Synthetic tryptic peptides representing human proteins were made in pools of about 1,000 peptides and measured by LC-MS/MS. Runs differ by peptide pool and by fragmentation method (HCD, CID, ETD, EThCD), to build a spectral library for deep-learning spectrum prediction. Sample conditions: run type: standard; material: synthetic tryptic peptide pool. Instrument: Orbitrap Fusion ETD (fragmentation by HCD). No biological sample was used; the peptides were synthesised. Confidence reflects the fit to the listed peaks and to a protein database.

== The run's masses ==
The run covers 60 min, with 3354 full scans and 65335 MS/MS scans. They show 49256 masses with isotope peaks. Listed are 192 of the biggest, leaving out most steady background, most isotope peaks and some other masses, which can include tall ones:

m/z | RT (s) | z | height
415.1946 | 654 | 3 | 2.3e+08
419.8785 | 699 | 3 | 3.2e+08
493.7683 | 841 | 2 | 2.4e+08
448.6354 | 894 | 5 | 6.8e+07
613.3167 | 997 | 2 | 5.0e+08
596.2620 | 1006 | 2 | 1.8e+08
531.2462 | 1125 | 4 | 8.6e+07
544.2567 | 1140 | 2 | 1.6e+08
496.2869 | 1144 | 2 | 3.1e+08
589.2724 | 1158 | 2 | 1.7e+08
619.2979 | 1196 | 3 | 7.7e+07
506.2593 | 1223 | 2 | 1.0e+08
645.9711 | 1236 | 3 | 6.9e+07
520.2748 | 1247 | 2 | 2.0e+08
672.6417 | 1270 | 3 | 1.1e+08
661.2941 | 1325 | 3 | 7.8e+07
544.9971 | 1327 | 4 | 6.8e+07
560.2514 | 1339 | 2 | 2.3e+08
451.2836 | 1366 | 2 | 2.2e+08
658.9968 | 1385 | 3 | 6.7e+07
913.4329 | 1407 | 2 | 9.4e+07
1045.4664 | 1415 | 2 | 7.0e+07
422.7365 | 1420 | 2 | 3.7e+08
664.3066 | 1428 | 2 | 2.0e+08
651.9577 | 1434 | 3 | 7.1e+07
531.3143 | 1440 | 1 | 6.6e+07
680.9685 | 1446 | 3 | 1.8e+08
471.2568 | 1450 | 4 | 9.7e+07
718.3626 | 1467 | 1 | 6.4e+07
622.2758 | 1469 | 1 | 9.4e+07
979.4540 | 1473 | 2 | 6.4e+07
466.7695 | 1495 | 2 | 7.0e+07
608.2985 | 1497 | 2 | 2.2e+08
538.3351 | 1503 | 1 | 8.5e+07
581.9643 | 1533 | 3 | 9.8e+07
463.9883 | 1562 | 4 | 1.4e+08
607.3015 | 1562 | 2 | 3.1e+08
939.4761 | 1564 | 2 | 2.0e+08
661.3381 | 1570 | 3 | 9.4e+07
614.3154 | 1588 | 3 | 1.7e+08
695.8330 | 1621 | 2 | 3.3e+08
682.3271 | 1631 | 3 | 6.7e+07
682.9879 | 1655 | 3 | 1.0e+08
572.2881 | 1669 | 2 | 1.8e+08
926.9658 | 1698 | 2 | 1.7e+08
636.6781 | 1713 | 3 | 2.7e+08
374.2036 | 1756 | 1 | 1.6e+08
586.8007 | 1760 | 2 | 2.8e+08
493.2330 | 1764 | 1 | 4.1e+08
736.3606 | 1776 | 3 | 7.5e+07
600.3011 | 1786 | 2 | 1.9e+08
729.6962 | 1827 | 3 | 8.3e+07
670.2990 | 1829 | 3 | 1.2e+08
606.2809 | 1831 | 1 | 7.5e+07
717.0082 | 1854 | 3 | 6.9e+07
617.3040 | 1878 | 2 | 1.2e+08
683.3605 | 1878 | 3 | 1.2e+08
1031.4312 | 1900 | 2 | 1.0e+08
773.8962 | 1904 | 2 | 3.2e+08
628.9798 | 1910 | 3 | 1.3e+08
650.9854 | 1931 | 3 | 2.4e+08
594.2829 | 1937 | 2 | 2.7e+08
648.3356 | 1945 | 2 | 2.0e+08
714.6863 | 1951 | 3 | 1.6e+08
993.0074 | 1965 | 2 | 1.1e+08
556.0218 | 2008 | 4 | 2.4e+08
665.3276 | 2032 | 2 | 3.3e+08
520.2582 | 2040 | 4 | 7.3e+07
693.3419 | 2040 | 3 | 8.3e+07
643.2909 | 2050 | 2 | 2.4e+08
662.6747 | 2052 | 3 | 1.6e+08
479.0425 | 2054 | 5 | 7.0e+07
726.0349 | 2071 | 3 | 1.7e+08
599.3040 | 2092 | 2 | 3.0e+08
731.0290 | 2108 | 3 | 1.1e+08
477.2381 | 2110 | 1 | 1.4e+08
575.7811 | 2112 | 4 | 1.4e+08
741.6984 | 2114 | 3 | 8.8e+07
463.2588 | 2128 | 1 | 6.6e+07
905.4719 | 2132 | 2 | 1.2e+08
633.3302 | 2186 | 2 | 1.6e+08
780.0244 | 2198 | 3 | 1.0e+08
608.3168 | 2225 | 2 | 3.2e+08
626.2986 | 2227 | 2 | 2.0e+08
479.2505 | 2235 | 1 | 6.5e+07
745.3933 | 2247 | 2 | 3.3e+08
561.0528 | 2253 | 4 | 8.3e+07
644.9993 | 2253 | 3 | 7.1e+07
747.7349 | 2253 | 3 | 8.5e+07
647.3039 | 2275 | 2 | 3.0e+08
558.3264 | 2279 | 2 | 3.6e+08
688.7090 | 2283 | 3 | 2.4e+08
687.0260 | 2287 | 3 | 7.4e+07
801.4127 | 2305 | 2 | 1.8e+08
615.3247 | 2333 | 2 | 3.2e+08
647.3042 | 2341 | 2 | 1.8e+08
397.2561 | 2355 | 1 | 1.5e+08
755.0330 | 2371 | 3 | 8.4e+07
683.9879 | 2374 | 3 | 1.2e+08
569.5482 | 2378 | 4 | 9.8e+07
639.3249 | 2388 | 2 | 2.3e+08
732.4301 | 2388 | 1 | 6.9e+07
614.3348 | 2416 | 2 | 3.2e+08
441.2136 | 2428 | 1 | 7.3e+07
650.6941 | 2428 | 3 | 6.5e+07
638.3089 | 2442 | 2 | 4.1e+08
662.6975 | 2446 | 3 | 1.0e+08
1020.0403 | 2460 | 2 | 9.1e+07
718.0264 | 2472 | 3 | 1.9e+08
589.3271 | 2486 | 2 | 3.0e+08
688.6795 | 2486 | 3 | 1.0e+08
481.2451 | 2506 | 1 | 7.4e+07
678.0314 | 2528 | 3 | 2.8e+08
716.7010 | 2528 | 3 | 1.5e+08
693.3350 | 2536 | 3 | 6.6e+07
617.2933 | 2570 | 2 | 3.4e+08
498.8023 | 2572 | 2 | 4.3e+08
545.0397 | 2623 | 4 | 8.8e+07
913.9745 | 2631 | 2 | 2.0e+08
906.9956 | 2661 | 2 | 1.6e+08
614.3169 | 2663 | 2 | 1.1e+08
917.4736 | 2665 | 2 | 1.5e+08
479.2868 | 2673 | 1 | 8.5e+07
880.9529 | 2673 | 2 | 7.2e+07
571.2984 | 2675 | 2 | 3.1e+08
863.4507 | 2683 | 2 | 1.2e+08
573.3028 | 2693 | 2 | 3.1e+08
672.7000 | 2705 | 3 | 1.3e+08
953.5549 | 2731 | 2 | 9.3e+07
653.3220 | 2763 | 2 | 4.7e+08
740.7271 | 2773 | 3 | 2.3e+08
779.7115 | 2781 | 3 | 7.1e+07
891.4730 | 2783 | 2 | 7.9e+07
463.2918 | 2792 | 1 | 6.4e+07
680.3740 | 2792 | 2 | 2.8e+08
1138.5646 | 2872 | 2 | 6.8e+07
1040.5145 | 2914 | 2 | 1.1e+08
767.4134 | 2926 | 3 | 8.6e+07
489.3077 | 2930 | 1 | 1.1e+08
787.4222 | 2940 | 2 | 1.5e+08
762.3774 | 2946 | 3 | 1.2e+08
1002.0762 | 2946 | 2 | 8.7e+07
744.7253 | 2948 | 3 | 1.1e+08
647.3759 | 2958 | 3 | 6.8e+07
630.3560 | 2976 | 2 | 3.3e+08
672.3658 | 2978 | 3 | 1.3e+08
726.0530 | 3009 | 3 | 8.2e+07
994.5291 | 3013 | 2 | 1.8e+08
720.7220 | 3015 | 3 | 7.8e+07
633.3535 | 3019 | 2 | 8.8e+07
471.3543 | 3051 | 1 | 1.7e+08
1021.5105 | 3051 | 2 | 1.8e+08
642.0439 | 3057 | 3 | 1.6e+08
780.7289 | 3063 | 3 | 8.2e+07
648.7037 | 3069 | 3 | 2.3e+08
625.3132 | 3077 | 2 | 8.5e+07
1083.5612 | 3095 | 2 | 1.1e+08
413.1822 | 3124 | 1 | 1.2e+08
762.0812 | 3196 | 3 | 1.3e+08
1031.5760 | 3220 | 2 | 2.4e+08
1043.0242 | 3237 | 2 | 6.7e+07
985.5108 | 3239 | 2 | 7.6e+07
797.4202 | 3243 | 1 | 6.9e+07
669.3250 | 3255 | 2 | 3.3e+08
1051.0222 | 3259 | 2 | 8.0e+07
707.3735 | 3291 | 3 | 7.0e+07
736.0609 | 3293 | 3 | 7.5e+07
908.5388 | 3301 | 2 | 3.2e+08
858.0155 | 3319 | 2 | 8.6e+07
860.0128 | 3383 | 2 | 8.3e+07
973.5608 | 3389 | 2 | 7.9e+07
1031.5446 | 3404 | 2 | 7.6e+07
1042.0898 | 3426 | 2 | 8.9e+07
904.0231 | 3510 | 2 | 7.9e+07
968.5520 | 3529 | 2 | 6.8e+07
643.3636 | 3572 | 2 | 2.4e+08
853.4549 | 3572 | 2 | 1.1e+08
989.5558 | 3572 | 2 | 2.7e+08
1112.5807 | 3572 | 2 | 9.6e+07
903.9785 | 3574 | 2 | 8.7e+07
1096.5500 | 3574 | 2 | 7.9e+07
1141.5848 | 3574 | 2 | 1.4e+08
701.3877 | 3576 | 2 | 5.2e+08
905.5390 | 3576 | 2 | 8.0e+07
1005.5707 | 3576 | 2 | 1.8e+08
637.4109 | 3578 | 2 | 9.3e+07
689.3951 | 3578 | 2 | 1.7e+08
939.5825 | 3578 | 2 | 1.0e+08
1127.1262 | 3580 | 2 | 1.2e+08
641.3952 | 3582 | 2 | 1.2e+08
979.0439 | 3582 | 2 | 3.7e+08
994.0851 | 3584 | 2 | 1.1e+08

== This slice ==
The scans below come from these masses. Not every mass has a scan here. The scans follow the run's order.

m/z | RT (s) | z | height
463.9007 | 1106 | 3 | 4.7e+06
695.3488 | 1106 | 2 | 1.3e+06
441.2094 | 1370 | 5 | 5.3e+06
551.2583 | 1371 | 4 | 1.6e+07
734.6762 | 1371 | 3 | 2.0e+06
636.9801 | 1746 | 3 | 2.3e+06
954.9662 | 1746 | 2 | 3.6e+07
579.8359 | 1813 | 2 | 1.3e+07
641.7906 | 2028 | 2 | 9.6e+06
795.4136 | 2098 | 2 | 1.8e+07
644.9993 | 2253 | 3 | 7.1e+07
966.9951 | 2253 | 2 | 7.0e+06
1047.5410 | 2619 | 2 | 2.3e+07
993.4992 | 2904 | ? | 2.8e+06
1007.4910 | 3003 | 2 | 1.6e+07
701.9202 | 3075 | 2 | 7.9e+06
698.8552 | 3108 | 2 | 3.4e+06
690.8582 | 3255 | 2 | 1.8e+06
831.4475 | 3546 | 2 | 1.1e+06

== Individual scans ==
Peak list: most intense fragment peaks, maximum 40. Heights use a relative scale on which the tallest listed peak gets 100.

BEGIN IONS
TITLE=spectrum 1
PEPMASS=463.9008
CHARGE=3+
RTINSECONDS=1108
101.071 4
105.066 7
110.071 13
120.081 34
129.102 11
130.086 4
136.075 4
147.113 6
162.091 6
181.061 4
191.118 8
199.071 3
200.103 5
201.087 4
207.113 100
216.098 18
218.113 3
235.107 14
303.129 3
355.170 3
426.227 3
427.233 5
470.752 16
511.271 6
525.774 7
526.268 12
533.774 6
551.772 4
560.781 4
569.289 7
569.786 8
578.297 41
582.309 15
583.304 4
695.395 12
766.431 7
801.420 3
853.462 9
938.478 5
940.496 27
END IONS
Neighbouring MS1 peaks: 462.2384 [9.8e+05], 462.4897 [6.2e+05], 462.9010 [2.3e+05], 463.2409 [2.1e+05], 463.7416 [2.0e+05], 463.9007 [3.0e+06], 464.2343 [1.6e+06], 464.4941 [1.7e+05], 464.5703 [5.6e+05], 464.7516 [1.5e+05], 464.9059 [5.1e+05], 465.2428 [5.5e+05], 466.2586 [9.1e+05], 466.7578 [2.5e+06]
What each peak is: 218.11 (y2+ +QA); 355.17 (y3+ +H); 511.27 (y4+ +R); 582.31 (y5+ +A); 695.40 (y6+ +L); 766.43 (y7+ +A); 853.46 (y8+ +S); 427.23 (y8++); 940.50 (y9+ +S); 470.75 (y9++); 578.30 (y11++ +SQ); 235.11 (b2+ +SF); 200.10 (y2-H2O+); 201.09 (y2-NH3+); 525.77 (y10-H2O++); 526.27 (y10-NH3++); 569.29 (y11-H2O++); 569.79 (y11-NH3++); 207.11 (a2+); 216.10 (int. SQ); 303.13 (int. SQS); 101.07 (imm(Q)); 110.07 (imm(H)); 120.08 (imm(F)); 583.30 (y5+ isotope)
What it could be:
1. SFSQSSALARHQA, 99%

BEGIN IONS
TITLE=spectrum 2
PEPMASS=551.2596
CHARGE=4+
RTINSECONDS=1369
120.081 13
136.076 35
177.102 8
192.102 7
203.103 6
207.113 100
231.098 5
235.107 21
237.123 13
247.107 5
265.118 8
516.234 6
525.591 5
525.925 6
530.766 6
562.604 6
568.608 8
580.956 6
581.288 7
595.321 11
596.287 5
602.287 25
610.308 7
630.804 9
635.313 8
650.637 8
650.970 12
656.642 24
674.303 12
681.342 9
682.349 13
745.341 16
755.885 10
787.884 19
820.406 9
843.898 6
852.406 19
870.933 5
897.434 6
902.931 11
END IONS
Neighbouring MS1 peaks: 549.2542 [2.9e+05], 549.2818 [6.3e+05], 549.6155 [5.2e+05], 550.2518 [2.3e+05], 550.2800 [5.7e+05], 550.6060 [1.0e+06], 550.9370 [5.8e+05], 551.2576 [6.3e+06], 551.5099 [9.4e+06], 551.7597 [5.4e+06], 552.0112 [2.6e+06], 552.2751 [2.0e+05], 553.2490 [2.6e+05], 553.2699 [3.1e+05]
What each peak is: 516.23 (y4+); 674.30 (y6+ +SA); 745.34 (y7+ +A); 630.80 (y11++); 787.88 (y14++ +SNL); 525.59 (y14+++); 852.41 (y15++ +E); 568.61 (y15+++); 902.93 (y16++ +T); 602.29 (y16+++); 656.64 (y17+++ +Y); 235.11 (b2+ +SF); 843.90 (b15++); 610.31 (y6-CH4SO+); 681.34 (y7-CH4SO+); 755.89 (y14-CH4SO++); 820.41 (y15-CH4SO++); 870.93 (y16-CH4SO++); 207.11 (a2+); 203.10 (int. TE-CO); 231.10 (int. TE); 237.12 (int. YT-CO); 247.11 (int. YT-H2O); 265.12 (int. YT); 120.08 (imm(F)); 136.08 (imm(Y)); 525.93 (y14+++ isotope)
What it could be:
1. SFYTESNLHQHLASAGHM(ox)R, 90%

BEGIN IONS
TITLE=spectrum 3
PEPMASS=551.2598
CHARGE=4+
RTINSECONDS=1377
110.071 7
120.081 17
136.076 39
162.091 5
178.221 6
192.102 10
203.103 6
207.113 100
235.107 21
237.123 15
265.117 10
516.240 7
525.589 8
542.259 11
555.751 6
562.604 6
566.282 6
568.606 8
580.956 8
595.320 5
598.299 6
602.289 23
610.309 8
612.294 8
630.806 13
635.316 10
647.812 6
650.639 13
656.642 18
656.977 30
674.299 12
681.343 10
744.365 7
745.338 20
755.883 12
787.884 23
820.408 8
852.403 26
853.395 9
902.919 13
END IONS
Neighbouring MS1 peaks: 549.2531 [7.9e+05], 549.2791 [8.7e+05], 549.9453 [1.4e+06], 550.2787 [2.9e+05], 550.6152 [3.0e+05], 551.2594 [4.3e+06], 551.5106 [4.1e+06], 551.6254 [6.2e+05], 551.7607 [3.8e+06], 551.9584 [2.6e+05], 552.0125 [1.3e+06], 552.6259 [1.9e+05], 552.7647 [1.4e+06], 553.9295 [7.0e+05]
The same precursor as scan 2 and at about the same time. Recurring here: scan 2's y11++, y14++, y14+++, y15++, y15+++, y16++, y16+++ and y17+++.
What each peak is: 516.24 (y4+); 674.30 (y6+ +SA); 745.34 (y7+ +A); 630.81 (y11++); 744.37 (y13++ +NL); 787.88 (y14++ +S); 525.59 (y14+++); 852.40 (y15++ +E); 568.61 (y15+++); 902.92 (y16++ +T); 602.29 (y16+++); 656.64 (y17+++ +Y); 235.11 (b2+ +SF); 610.31 (y6-CH4SO+); 681.34 (y7-CH4SO+); 755.88 (y14-CH4SO++); 820.41 (y15-CH4SO++); 207.11 (a2+); 237.12 (int. YT-CO); 265.12 (int. YT); 110.07 (imm(H)); 120.08 (imm(F)); 136.08 (imm(Y)); 656.98 (y17+++ isotope)
What it could be:
1. SFYTESNLHQHLASAGHM(ox)R, 99%

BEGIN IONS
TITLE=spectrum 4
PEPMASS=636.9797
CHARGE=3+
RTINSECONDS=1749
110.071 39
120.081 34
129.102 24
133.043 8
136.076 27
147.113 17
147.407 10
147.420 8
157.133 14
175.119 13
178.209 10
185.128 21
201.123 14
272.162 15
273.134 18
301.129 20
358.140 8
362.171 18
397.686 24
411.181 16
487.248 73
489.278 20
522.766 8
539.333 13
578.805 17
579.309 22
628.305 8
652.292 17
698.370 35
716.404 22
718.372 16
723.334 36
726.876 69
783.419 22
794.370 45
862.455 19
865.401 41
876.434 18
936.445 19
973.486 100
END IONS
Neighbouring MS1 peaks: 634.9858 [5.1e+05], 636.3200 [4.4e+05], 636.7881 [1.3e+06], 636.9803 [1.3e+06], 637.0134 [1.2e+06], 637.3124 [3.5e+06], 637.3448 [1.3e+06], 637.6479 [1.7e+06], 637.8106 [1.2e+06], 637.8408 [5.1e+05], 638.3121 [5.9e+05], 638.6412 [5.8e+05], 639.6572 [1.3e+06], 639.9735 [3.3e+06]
What each peak is: 175.12 (y1+ +R); 489.28 (y4+ +SVQ); 716.40 (y6+ +NI); 876.43 (y7+ +C(cam)); 973.49 (y8+ +P); 487.25 (y8++); 522.77 (y9++ +A); 652.29 (b7+); 723.33 (b8+ +A); 794.37 (b9+ +A); 865.40 (b10+ +A); 936.45 (b11+ +A); 201.12 (int. IS); 133.04 (imm(C(cam)))
What it could be:
1. PGPEEAAAAAAPC(cam)NISVQR, 99%

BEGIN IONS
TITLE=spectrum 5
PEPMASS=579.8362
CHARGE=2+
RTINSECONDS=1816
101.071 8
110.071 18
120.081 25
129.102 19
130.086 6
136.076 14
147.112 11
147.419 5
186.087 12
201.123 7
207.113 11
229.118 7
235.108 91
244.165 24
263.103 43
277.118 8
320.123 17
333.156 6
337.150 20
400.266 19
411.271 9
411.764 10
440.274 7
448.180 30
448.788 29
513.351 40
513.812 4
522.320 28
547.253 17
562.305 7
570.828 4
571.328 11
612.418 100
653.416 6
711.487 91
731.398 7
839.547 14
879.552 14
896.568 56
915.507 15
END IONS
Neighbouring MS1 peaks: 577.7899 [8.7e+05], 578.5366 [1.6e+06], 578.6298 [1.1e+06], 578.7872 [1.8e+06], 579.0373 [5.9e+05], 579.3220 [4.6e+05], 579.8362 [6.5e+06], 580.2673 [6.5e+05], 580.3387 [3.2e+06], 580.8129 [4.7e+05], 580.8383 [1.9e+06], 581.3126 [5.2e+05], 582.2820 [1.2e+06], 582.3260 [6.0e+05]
What each peak is: 147.11 (y1+ +K); 244.17 (y2+ +P); 400.27 (y3+ +R); 513.35 (y4+ +L); 612.42 (y5+ +V); 711.49 (y6+ +V); 839.55 (y7+ +Q); 896.57 (y8+ +G); 448.79 (y8++); 522.32 (y9++ +F); 263.10 (b2+ +DF); 320.12 (b3+ +G); 448.18 (b4+ +Q); 547.25 (b5+ +V); 915.51 (b8+ +VLR); 129.10 (y1-H2O+); 130.09 (y1-NH3+); 411.76 (y7-NH3++); 440.27 (y8-NH3++); 513.81 (y9-NH3++); 235.11 (a2+); 570.83 (precursor-H2O++); 571.33 (precursor-NH3++); 186.09 (int. GQ); 333.16 (int. FGQ); 101.07 (imm(Q)); 120.08 (imm(F))
What it could be:
1. DFGQVVLRPK, 99%

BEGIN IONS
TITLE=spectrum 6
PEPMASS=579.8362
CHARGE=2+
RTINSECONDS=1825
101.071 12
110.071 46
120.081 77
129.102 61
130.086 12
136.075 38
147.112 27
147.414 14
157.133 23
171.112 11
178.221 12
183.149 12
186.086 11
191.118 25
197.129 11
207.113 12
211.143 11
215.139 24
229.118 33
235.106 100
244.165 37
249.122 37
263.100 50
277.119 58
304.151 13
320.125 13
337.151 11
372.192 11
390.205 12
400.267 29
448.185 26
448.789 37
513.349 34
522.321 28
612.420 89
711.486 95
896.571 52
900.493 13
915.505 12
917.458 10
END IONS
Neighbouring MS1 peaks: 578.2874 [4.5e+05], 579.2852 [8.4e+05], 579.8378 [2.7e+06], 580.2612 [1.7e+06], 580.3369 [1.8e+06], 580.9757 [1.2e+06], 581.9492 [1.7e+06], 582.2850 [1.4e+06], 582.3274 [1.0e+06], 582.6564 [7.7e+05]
Same precursor as scan 5 and at about the same time. The peaks in common include scan 5's y2+, y3+, y4+, y5+, y6+, y8+, y8++ and y9++.
What each peak is: 147.11 (y1+ +K); 244.17 (y2+ +P); 400.27 (y3+ +R); 513.35 (y4+ +L); 612.42 (y5+ +V); 711.49 (y6+ +V); 896.57 (y8+ +GQ); 448.79 (y8++); 522.32 (y9++ +F); 263.10 (b2+ +DF); 320.13 (b3+ +G); 448.19 (b4+ +Q); 915.51 (b8+); 129.10 (y1-H2O+); 130.09 (y1-NH3+); 235.11 (a2+); 186.09 (int. GQ); 101.07 (imm(Q)); 120.08 (imm(F))
What it could be:
1. DFGQVVLRPK, 99%

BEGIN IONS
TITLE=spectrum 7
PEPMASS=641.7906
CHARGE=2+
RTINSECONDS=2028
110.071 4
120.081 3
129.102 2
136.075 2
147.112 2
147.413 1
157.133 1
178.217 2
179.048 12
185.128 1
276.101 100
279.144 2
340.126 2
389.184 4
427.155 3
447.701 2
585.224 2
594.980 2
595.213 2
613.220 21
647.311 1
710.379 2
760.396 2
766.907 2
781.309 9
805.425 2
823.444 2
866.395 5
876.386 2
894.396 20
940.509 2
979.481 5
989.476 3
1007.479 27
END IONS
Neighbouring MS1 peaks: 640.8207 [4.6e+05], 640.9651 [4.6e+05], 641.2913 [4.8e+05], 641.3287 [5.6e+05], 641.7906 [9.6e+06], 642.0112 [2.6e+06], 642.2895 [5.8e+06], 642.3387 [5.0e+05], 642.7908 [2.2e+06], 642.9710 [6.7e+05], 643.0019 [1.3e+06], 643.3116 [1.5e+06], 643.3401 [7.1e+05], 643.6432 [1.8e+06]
What each peak is: 179.05 (y1+ +C(cam)); 276.10 (y2+ +P); 389.18 (y3+ +L); 340.13 (b3+ +DSH); 427.16 (b4+ +S); 613.22 (b6+ +GE); 781.31 (b8+ +PA); 894.40 (b9+ +L); 447.70 (b9++); 1007.48 (b10+ +L); 595.21 (b6-H2O+); 876.39 (b9-H2O+); 989.48 (b10-H2O+); 585.22 (a6+); 866.40 (a9+); 979.48 (a10+); 157.13 (int. AL-CO); 185.13 (int. AL); 110.07 (imm(H))
What it could be:
1. DSHSGEPALLPC(cam), 99%

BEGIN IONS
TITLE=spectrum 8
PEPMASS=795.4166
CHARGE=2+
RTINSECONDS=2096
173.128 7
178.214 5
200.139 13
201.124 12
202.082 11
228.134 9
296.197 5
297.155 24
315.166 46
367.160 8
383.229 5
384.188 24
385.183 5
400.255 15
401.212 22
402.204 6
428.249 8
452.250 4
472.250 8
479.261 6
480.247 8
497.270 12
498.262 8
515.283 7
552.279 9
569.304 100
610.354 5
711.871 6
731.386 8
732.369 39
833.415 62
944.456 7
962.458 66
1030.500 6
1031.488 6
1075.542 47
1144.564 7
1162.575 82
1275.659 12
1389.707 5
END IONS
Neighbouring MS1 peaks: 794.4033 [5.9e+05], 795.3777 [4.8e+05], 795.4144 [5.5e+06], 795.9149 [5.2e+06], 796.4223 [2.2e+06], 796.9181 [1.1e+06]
What each peak is: 401.21 (y3+ +PRE); 472.25 (y4+ +A); 569.30 (y5+ +P); 732.37 (y6+ +Y); 833.42 (y7+ +T); 962.46 (y8+ +E); 1075.54 (y9+ +L); 1162.58 (y10+ +S); 1275.66 (y11+ +L); 1389.71 (y12+ +N); 201.12 (b2+ +LS); 315.17 (b3+ +N); 428.25 (b4+ +L); 515.28 (b5+ +S); 384.19 (y3-NH3+); 552.28 (y5-NH3+); 944.46 (y8-H2O+); 1144.56 (y10-H2O+); 297.16 (b3-H2O+); 497.27 (b5-H2O+); 610.35 (b6-H2O+); 173.13 (a2+); 400.26 (a4+); 200.14 (int. NL-CO); 202.08 (int. SN); 228.13 (int. NL); 402.20 (int. SNLS)
What it could be:
1. LSNLSLETYPAPRE, 99%

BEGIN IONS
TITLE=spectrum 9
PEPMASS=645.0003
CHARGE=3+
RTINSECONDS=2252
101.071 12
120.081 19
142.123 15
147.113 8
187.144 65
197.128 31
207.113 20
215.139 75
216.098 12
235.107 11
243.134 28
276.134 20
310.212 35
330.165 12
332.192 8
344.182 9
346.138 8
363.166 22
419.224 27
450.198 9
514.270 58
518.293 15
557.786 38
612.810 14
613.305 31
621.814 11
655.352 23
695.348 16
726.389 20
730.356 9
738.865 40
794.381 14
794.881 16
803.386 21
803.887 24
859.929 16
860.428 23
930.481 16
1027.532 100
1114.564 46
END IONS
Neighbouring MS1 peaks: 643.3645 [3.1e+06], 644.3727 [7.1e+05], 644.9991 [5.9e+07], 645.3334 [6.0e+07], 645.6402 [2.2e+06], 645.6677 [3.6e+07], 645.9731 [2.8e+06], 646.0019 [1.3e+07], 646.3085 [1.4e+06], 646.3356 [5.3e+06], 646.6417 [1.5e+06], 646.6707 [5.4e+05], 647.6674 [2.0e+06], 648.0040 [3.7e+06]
What each peak is: 147.11 (y1+ +K); 332.19 (y3+ +GQ); 419.22 (y4+ +S); 518.29 (y5+ +V); 655.35 (y6+ +H); 726.39 (y7+ +A); 930.48 (y9+ +GF); 1027.53 (y10+ +P); 514.27 (y10++); 1114.56 (y11+ +S); 557.79 (y11++); 621.81 (y12++ +Q); 695.35 (y13++ +F); 738.87 (y14++ +S); 803.39 (y15++ +E); 859.93 (y16++ +L); 215.14 (b2+ +LT); 612.81 (y12-H2O++); 613.31 (y12-NH3++); 730.36 (y14-NH3++); 794.38 (y15-H2O++); 197.13 (b2-H2O+); 310.21 (b3-H2O+); 187.14 (a2+); 207.11 (int. SF-CO); 216.10 (int. QS); 235.11 (int. SF); 243.13 (int. LE); 276.13 (int. FQ); 330.17 (int. LES); 344.18 (int. TLE); 363.17 (int. SFQ); 450.20 (int. SFQS); 101.07 (imm(Q)); 120.08 (imm(F)); 794.88 (y15-H2O++ isotope); 803.89 (y15++ isotope); 860.43 (y16++ isotope)
What it could be:
1. LTLESFQSPGFAHVSGQK, 99%

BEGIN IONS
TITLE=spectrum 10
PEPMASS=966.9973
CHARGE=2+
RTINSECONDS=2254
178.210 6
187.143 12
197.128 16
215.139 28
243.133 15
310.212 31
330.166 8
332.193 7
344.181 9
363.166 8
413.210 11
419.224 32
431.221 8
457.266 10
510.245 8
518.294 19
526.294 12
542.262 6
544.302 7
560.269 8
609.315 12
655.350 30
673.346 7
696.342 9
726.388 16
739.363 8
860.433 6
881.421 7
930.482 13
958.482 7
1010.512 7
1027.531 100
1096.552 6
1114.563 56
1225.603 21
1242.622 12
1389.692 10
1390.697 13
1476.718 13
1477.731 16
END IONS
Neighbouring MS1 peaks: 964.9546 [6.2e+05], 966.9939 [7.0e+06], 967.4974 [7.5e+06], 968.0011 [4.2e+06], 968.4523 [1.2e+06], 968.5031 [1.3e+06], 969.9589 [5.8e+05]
Same neutral mass as scan 9, at another charge and at about the same time. The peaks in common include scan 9's y3+, y4+, y5+, y6+, y7+, y9+, y10+ and y11+.
What each peak is: 332.19 (y3+ +GQK); 419.22 (y4+ +S); 518.29 (y5+ +V); 655.35 (y6+ +H); 726.39 (y7+ +A); 930.48 (y9+ +GF); 1027.53 (y10+ +P); 1114.56 (y11+ +S); 1242.62 (y12+ +Q); 1389.69 (y13+ +F); 1476.72 (y14+ +S); 215.14 (b2+ +LT); 457.27 (b4+ +LE); 544.30 (b5+ +S); 1010.51 (y10-NH3+); 1096.55 (y11-H2O+); 1225.60 (y12-NH3+); 197.13 (b2-H2O+); 310.21 (b3-H2O+); 187.14 (a2+); 958.48 (precursor-NH3++); 243.13 (int. LE); 330.17 (int. LES); 344.18 (int. TLE); 363.17 (int. SFQ); 510.25 (int. PGFAH); 609.32 (int. PGFAHV); 1390.70 (y13+ isotope); 1477.73 (y14+ isotope)
What it could be:
1. LTLESFQSPGFAHVSGQK, 99%

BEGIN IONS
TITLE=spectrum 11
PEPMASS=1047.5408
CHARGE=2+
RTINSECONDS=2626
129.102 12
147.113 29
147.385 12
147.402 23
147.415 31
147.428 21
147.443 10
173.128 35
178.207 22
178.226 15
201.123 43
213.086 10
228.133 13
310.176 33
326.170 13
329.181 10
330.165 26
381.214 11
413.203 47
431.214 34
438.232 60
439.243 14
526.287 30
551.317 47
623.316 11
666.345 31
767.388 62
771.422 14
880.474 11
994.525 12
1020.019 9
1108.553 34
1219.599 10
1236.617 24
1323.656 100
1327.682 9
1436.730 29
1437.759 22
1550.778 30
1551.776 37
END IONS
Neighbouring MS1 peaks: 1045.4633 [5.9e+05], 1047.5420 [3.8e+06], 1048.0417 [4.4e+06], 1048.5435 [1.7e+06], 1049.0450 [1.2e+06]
What each peak is: 147.11 (y1+ +K); 310.18 (y2+ +Y); 381.21 (y3+ +A); 438.23 (y4+ +G); 551.32 (y5+ +L); 666.35 (y6+ +D); 767.39 (y7+ +T); 880.47 (y8+ +I); 994.53 (y9+ +N); 1108.55 (y10+ +N); 1236.62 (y11+ +Q); 1323.66 (y12+ +S); 1436.73 (y13+ +L); 1550.78 (y14+ +N); 201.12 (b2+ +SL); 330.17 (b3+ +E); 431.21 (b4+ +T); 771.42 (b7+ +LNL); 1327.68 (b12+); 129.10 (y1-H2O+); 1219.60 (y11-NH3+); 413.20 (b4-H2O+); 526.29 (b5-H2O+); 173.13 (a2+); 228.13 (int. LN); 329.18 (int. TLN); 439.24 (y4+ isotope); 1551.78 (y14+ isotope)
What it could be:
1. SLETLNLSQNNITDLGAYK, 99%

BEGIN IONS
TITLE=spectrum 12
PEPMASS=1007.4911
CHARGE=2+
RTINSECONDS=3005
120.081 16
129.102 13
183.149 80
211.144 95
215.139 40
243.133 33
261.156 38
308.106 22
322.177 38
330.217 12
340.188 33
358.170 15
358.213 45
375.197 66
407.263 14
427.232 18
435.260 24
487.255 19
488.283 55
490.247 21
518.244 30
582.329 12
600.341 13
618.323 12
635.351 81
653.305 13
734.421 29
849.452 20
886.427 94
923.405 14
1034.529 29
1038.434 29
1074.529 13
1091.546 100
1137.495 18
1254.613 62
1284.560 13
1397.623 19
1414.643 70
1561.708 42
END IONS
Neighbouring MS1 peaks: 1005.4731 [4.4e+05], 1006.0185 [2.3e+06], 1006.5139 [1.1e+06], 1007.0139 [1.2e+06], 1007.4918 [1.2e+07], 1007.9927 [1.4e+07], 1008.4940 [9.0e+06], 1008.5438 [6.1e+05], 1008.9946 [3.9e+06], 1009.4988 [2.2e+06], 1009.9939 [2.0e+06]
What each peak is: 261.16 (y2+ +NK); 375.20 (y3+ +N); 488.28 (y4+ +L); 635.35 (y5+ +F); 734.42 (y6+ +V); 849.45 (y7+ +D); 1034.53 (y9+ +GQ); 1091.55 (y10+ +G); 1254.61 (y11+ +Y); 1414.64 (y12+ +C(cam)); 1561.71 (y13+ +F); 886.43 (y15++ +PL); 243.13 (b2+ +EL); 340.19 (b3+ +P); 600.34 (b5+ +LF); 129.10 (y1-H2O+); 358.17 (y3-NH3+); 618.32 (y5-NH3+); 1074.53 (y10-NH3+); 1397.62 (y12-NH3+); 322.18 (b3-H2O+); 435.26 (b4-H2O+); 582.33 (b5-H2O+); 215.14 (a2+); 183.15 (int. LP-CO); 211.14 (int. LP); 308.11 (int. FC(cam)); 358.21 (int. PLF); 518.24 (int. PLFC(cam)); 120.08 (imm(F))
What it could be:
1. ELPLFC(cam)YGGQDVFLNNK, 99%

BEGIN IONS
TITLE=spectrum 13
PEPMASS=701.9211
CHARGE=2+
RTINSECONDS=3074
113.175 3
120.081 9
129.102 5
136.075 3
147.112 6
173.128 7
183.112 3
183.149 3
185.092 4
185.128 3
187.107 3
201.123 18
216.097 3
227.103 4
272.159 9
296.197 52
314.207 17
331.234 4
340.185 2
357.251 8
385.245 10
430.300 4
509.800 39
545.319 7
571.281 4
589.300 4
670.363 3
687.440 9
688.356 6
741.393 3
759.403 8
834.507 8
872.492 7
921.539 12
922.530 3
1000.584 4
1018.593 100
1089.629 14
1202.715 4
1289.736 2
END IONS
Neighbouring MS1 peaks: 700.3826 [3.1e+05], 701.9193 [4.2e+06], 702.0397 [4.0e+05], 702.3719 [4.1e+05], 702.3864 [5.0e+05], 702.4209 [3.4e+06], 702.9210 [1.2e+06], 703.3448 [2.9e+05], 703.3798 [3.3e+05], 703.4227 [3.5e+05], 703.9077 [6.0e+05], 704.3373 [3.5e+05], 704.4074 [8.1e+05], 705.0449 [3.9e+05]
What each peak is: 147.11 (y1+ +K); 331.23 (y3+ +AL); 430.30 (y4+ +V); 687.44 (y7+ +GSL); 834.51 (y8+ +F); 921.54 (y9+ +S); 1018.59 (y10+ +P); 509.80 (y10++); 1089.63 (y11+ +A); 545.32 (y11++); 1202.72 (y12+ +L); 1289.74 (y13+ +S); 201.12 (b2+ +LS); 314.21 (b3+ +L); 385.25 (b4+ +A); 129.10 (y1-H2O+); 1000.58 (y10-H2O+); 183.11 (b2-H2O+); 296.20 (b3-H2O+); 173.13 (a2+); 357.25 (a4+); 185.09 (int. PS); 185.13 (int. LA); 272.16 (int. SLA); 589.30 (int. PSFGSL); 120.08 (imm(F)); 922.53 (y9+ isotope)
What it could be:
1. LSLAPSFGSLVALK, 99%

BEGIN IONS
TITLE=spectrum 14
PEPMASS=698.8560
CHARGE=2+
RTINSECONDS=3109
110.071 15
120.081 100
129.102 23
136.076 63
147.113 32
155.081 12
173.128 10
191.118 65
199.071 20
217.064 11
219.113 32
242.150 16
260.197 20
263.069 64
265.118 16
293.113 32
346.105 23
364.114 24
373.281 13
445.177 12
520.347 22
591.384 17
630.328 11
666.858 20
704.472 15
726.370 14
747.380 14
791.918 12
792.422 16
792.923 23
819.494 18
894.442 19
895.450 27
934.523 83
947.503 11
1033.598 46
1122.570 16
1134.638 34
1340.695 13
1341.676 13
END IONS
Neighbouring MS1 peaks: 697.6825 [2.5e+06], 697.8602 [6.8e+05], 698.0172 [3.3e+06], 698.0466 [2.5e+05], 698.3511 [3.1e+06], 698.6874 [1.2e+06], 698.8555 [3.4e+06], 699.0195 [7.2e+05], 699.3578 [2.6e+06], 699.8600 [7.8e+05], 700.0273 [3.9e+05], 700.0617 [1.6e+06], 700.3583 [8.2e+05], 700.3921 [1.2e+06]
What each peak is: 147.11 (y1+ +K); 260.20 (y2+ +L); 373.28 (y3+ +L); 520.35 (y4+ +F); 591.38 (y5+ +A); 704.47 (y6+ +L); 819.49 (y7+ +D); 934.52 (y8+ +D); 1033.60 (y9+ +V); 1134.64 (y10+ +T); 263.07 (b2+ +M(ox)D); 364.11 (b3+ +T); 129.10 (y1-H2O+); 199.07 (b2-CH4SO+); 346.11 (b3-H2O+); 445.18 (b4-H2O+); 666.86 (precursor-CH4SO++); 191.12 (int. AF-CO); 219.11 (int. AF); 120.08 (imm(F))
What it could be:
1. M(ox)DTVDDLAFLLK, 99%

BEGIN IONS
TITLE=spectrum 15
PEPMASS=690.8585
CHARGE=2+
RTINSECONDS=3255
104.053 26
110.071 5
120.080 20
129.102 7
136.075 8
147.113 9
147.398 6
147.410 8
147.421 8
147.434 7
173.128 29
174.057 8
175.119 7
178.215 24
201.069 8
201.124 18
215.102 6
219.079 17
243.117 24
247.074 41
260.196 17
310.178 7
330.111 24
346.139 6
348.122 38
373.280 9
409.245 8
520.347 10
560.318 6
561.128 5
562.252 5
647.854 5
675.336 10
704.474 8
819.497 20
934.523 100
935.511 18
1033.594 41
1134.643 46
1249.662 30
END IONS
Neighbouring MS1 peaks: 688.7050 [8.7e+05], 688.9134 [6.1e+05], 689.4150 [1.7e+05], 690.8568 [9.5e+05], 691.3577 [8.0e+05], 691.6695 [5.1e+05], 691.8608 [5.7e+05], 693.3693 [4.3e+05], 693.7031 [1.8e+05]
Compared with scan 14, this peptide measures about 15.99 Da lighter. The peaks in common include that scan's y2+, y3+, y4+, y6+, y7+, y8+, y9+ and y10+. Shifted by that mass: scan 14's b2+ to 247.07, b3+ to 348.12.
What each peak is: 147.11 (y1+ +K); 260.20 (y2+ +L); 373.28 (y3+ +L); 520.35 (y4+ +F); 704.47 (y6+ +LA); 819.50 (y7+ +D); 934.52 (y8+ +D); 1033.59 (y9+ +V); 1134.64 (y10+ +T); 1249.66 (y11+ +D); 247.07 (b2+ +MD); 348.12 (b3+ +T); 129.10 (y1-H2O+); 330.11 (b3-H2O+); 219.08 (a2+); 173.13 (int. TV-CO); 201.12 (int. TV); 215.10 (int. VD); 104.05 (imm(M)); 120.08 (imm(F)); 935.51 (y8+ isotope)
What it could be:
1. MDTVDDLAFLLK, 99%

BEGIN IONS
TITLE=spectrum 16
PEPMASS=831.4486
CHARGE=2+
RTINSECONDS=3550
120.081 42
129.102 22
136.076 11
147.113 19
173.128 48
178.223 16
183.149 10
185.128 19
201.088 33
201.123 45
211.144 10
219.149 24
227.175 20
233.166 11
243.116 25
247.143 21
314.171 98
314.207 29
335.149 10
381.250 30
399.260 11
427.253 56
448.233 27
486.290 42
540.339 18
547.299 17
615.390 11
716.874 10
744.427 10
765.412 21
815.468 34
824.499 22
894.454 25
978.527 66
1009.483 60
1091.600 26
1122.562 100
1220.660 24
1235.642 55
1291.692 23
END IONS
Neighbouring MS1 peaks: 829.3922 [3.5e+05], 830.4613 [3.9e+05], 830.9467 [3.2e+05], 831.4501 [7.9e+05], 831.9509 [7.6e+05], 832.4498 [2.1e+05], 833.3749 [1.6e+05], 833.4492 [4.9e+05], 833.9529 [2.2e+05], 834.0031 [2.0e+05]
What each peak is: 335.15 (y2+ +C(cam)R); 448.23 (y3+ +L); 547.30 (y4+ +V); 765.41 (y6+ +FA); 894.45 (y7+ +E); 1009.48 (y8+ +D); 1122.56 (y9+ +L); 1235.64 (y10+ +I); 201.09 (b2+ +AE); 314.17 (b3+ +L); 427.25 (b4+ +L); 540.34 (b5+ +I); 399.26 (a4+); 227.18 (int. LL); 120.08 (imm(F))
What it could be:
1. AELLILDEFAVLC(cam)R, 99%

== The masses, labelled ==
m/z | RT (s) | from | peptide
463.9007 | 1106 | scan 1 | SFSQSSALARHQA
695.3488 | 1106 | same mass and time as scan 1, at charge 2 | SFSQSSALARHQA
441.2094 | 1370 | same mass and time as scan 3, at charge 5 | SFYTESNLHQHLASAGHM(ox)R
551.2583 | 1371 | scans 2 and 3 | SFYTESNLHQHLASAGHM(ox)R
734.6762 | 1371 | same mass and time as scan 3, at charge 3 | SFYTESNLHQHLASAGHM(ox)R
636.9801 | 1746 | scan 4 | PGPEEAAAAAAPC(cam)NISVQR
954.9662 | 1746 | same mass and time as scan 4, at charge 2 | PGPEEAAAAAAPC(cam)NISVQR
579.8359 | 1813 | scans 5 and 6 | DFGQVVLRPK
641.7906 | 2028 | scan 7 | DSHSGEPALLPC(cam)
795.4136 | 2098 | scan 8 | LSNLSLETYPAPRE
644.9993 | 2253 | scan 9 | LTLESFQSPGFAHVSGQK
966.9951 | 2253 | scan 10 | LTLESFQSPGFAHVSGQK
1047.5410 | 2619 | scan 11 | SLETLNLSQNNITDLGAYK
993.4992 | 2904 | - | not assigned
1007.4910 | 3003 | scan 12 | ELPLFC(cam)YGGQDVFLNNK
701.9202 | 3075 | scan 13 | LSLAPSFGSLVALK
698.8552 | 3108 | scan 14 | M(ox)DTVDDLAFLLK
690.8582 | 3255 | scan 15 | MDTVDDLAFLLK
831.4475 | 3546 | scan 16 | AELLILDEFAVLC(cam)R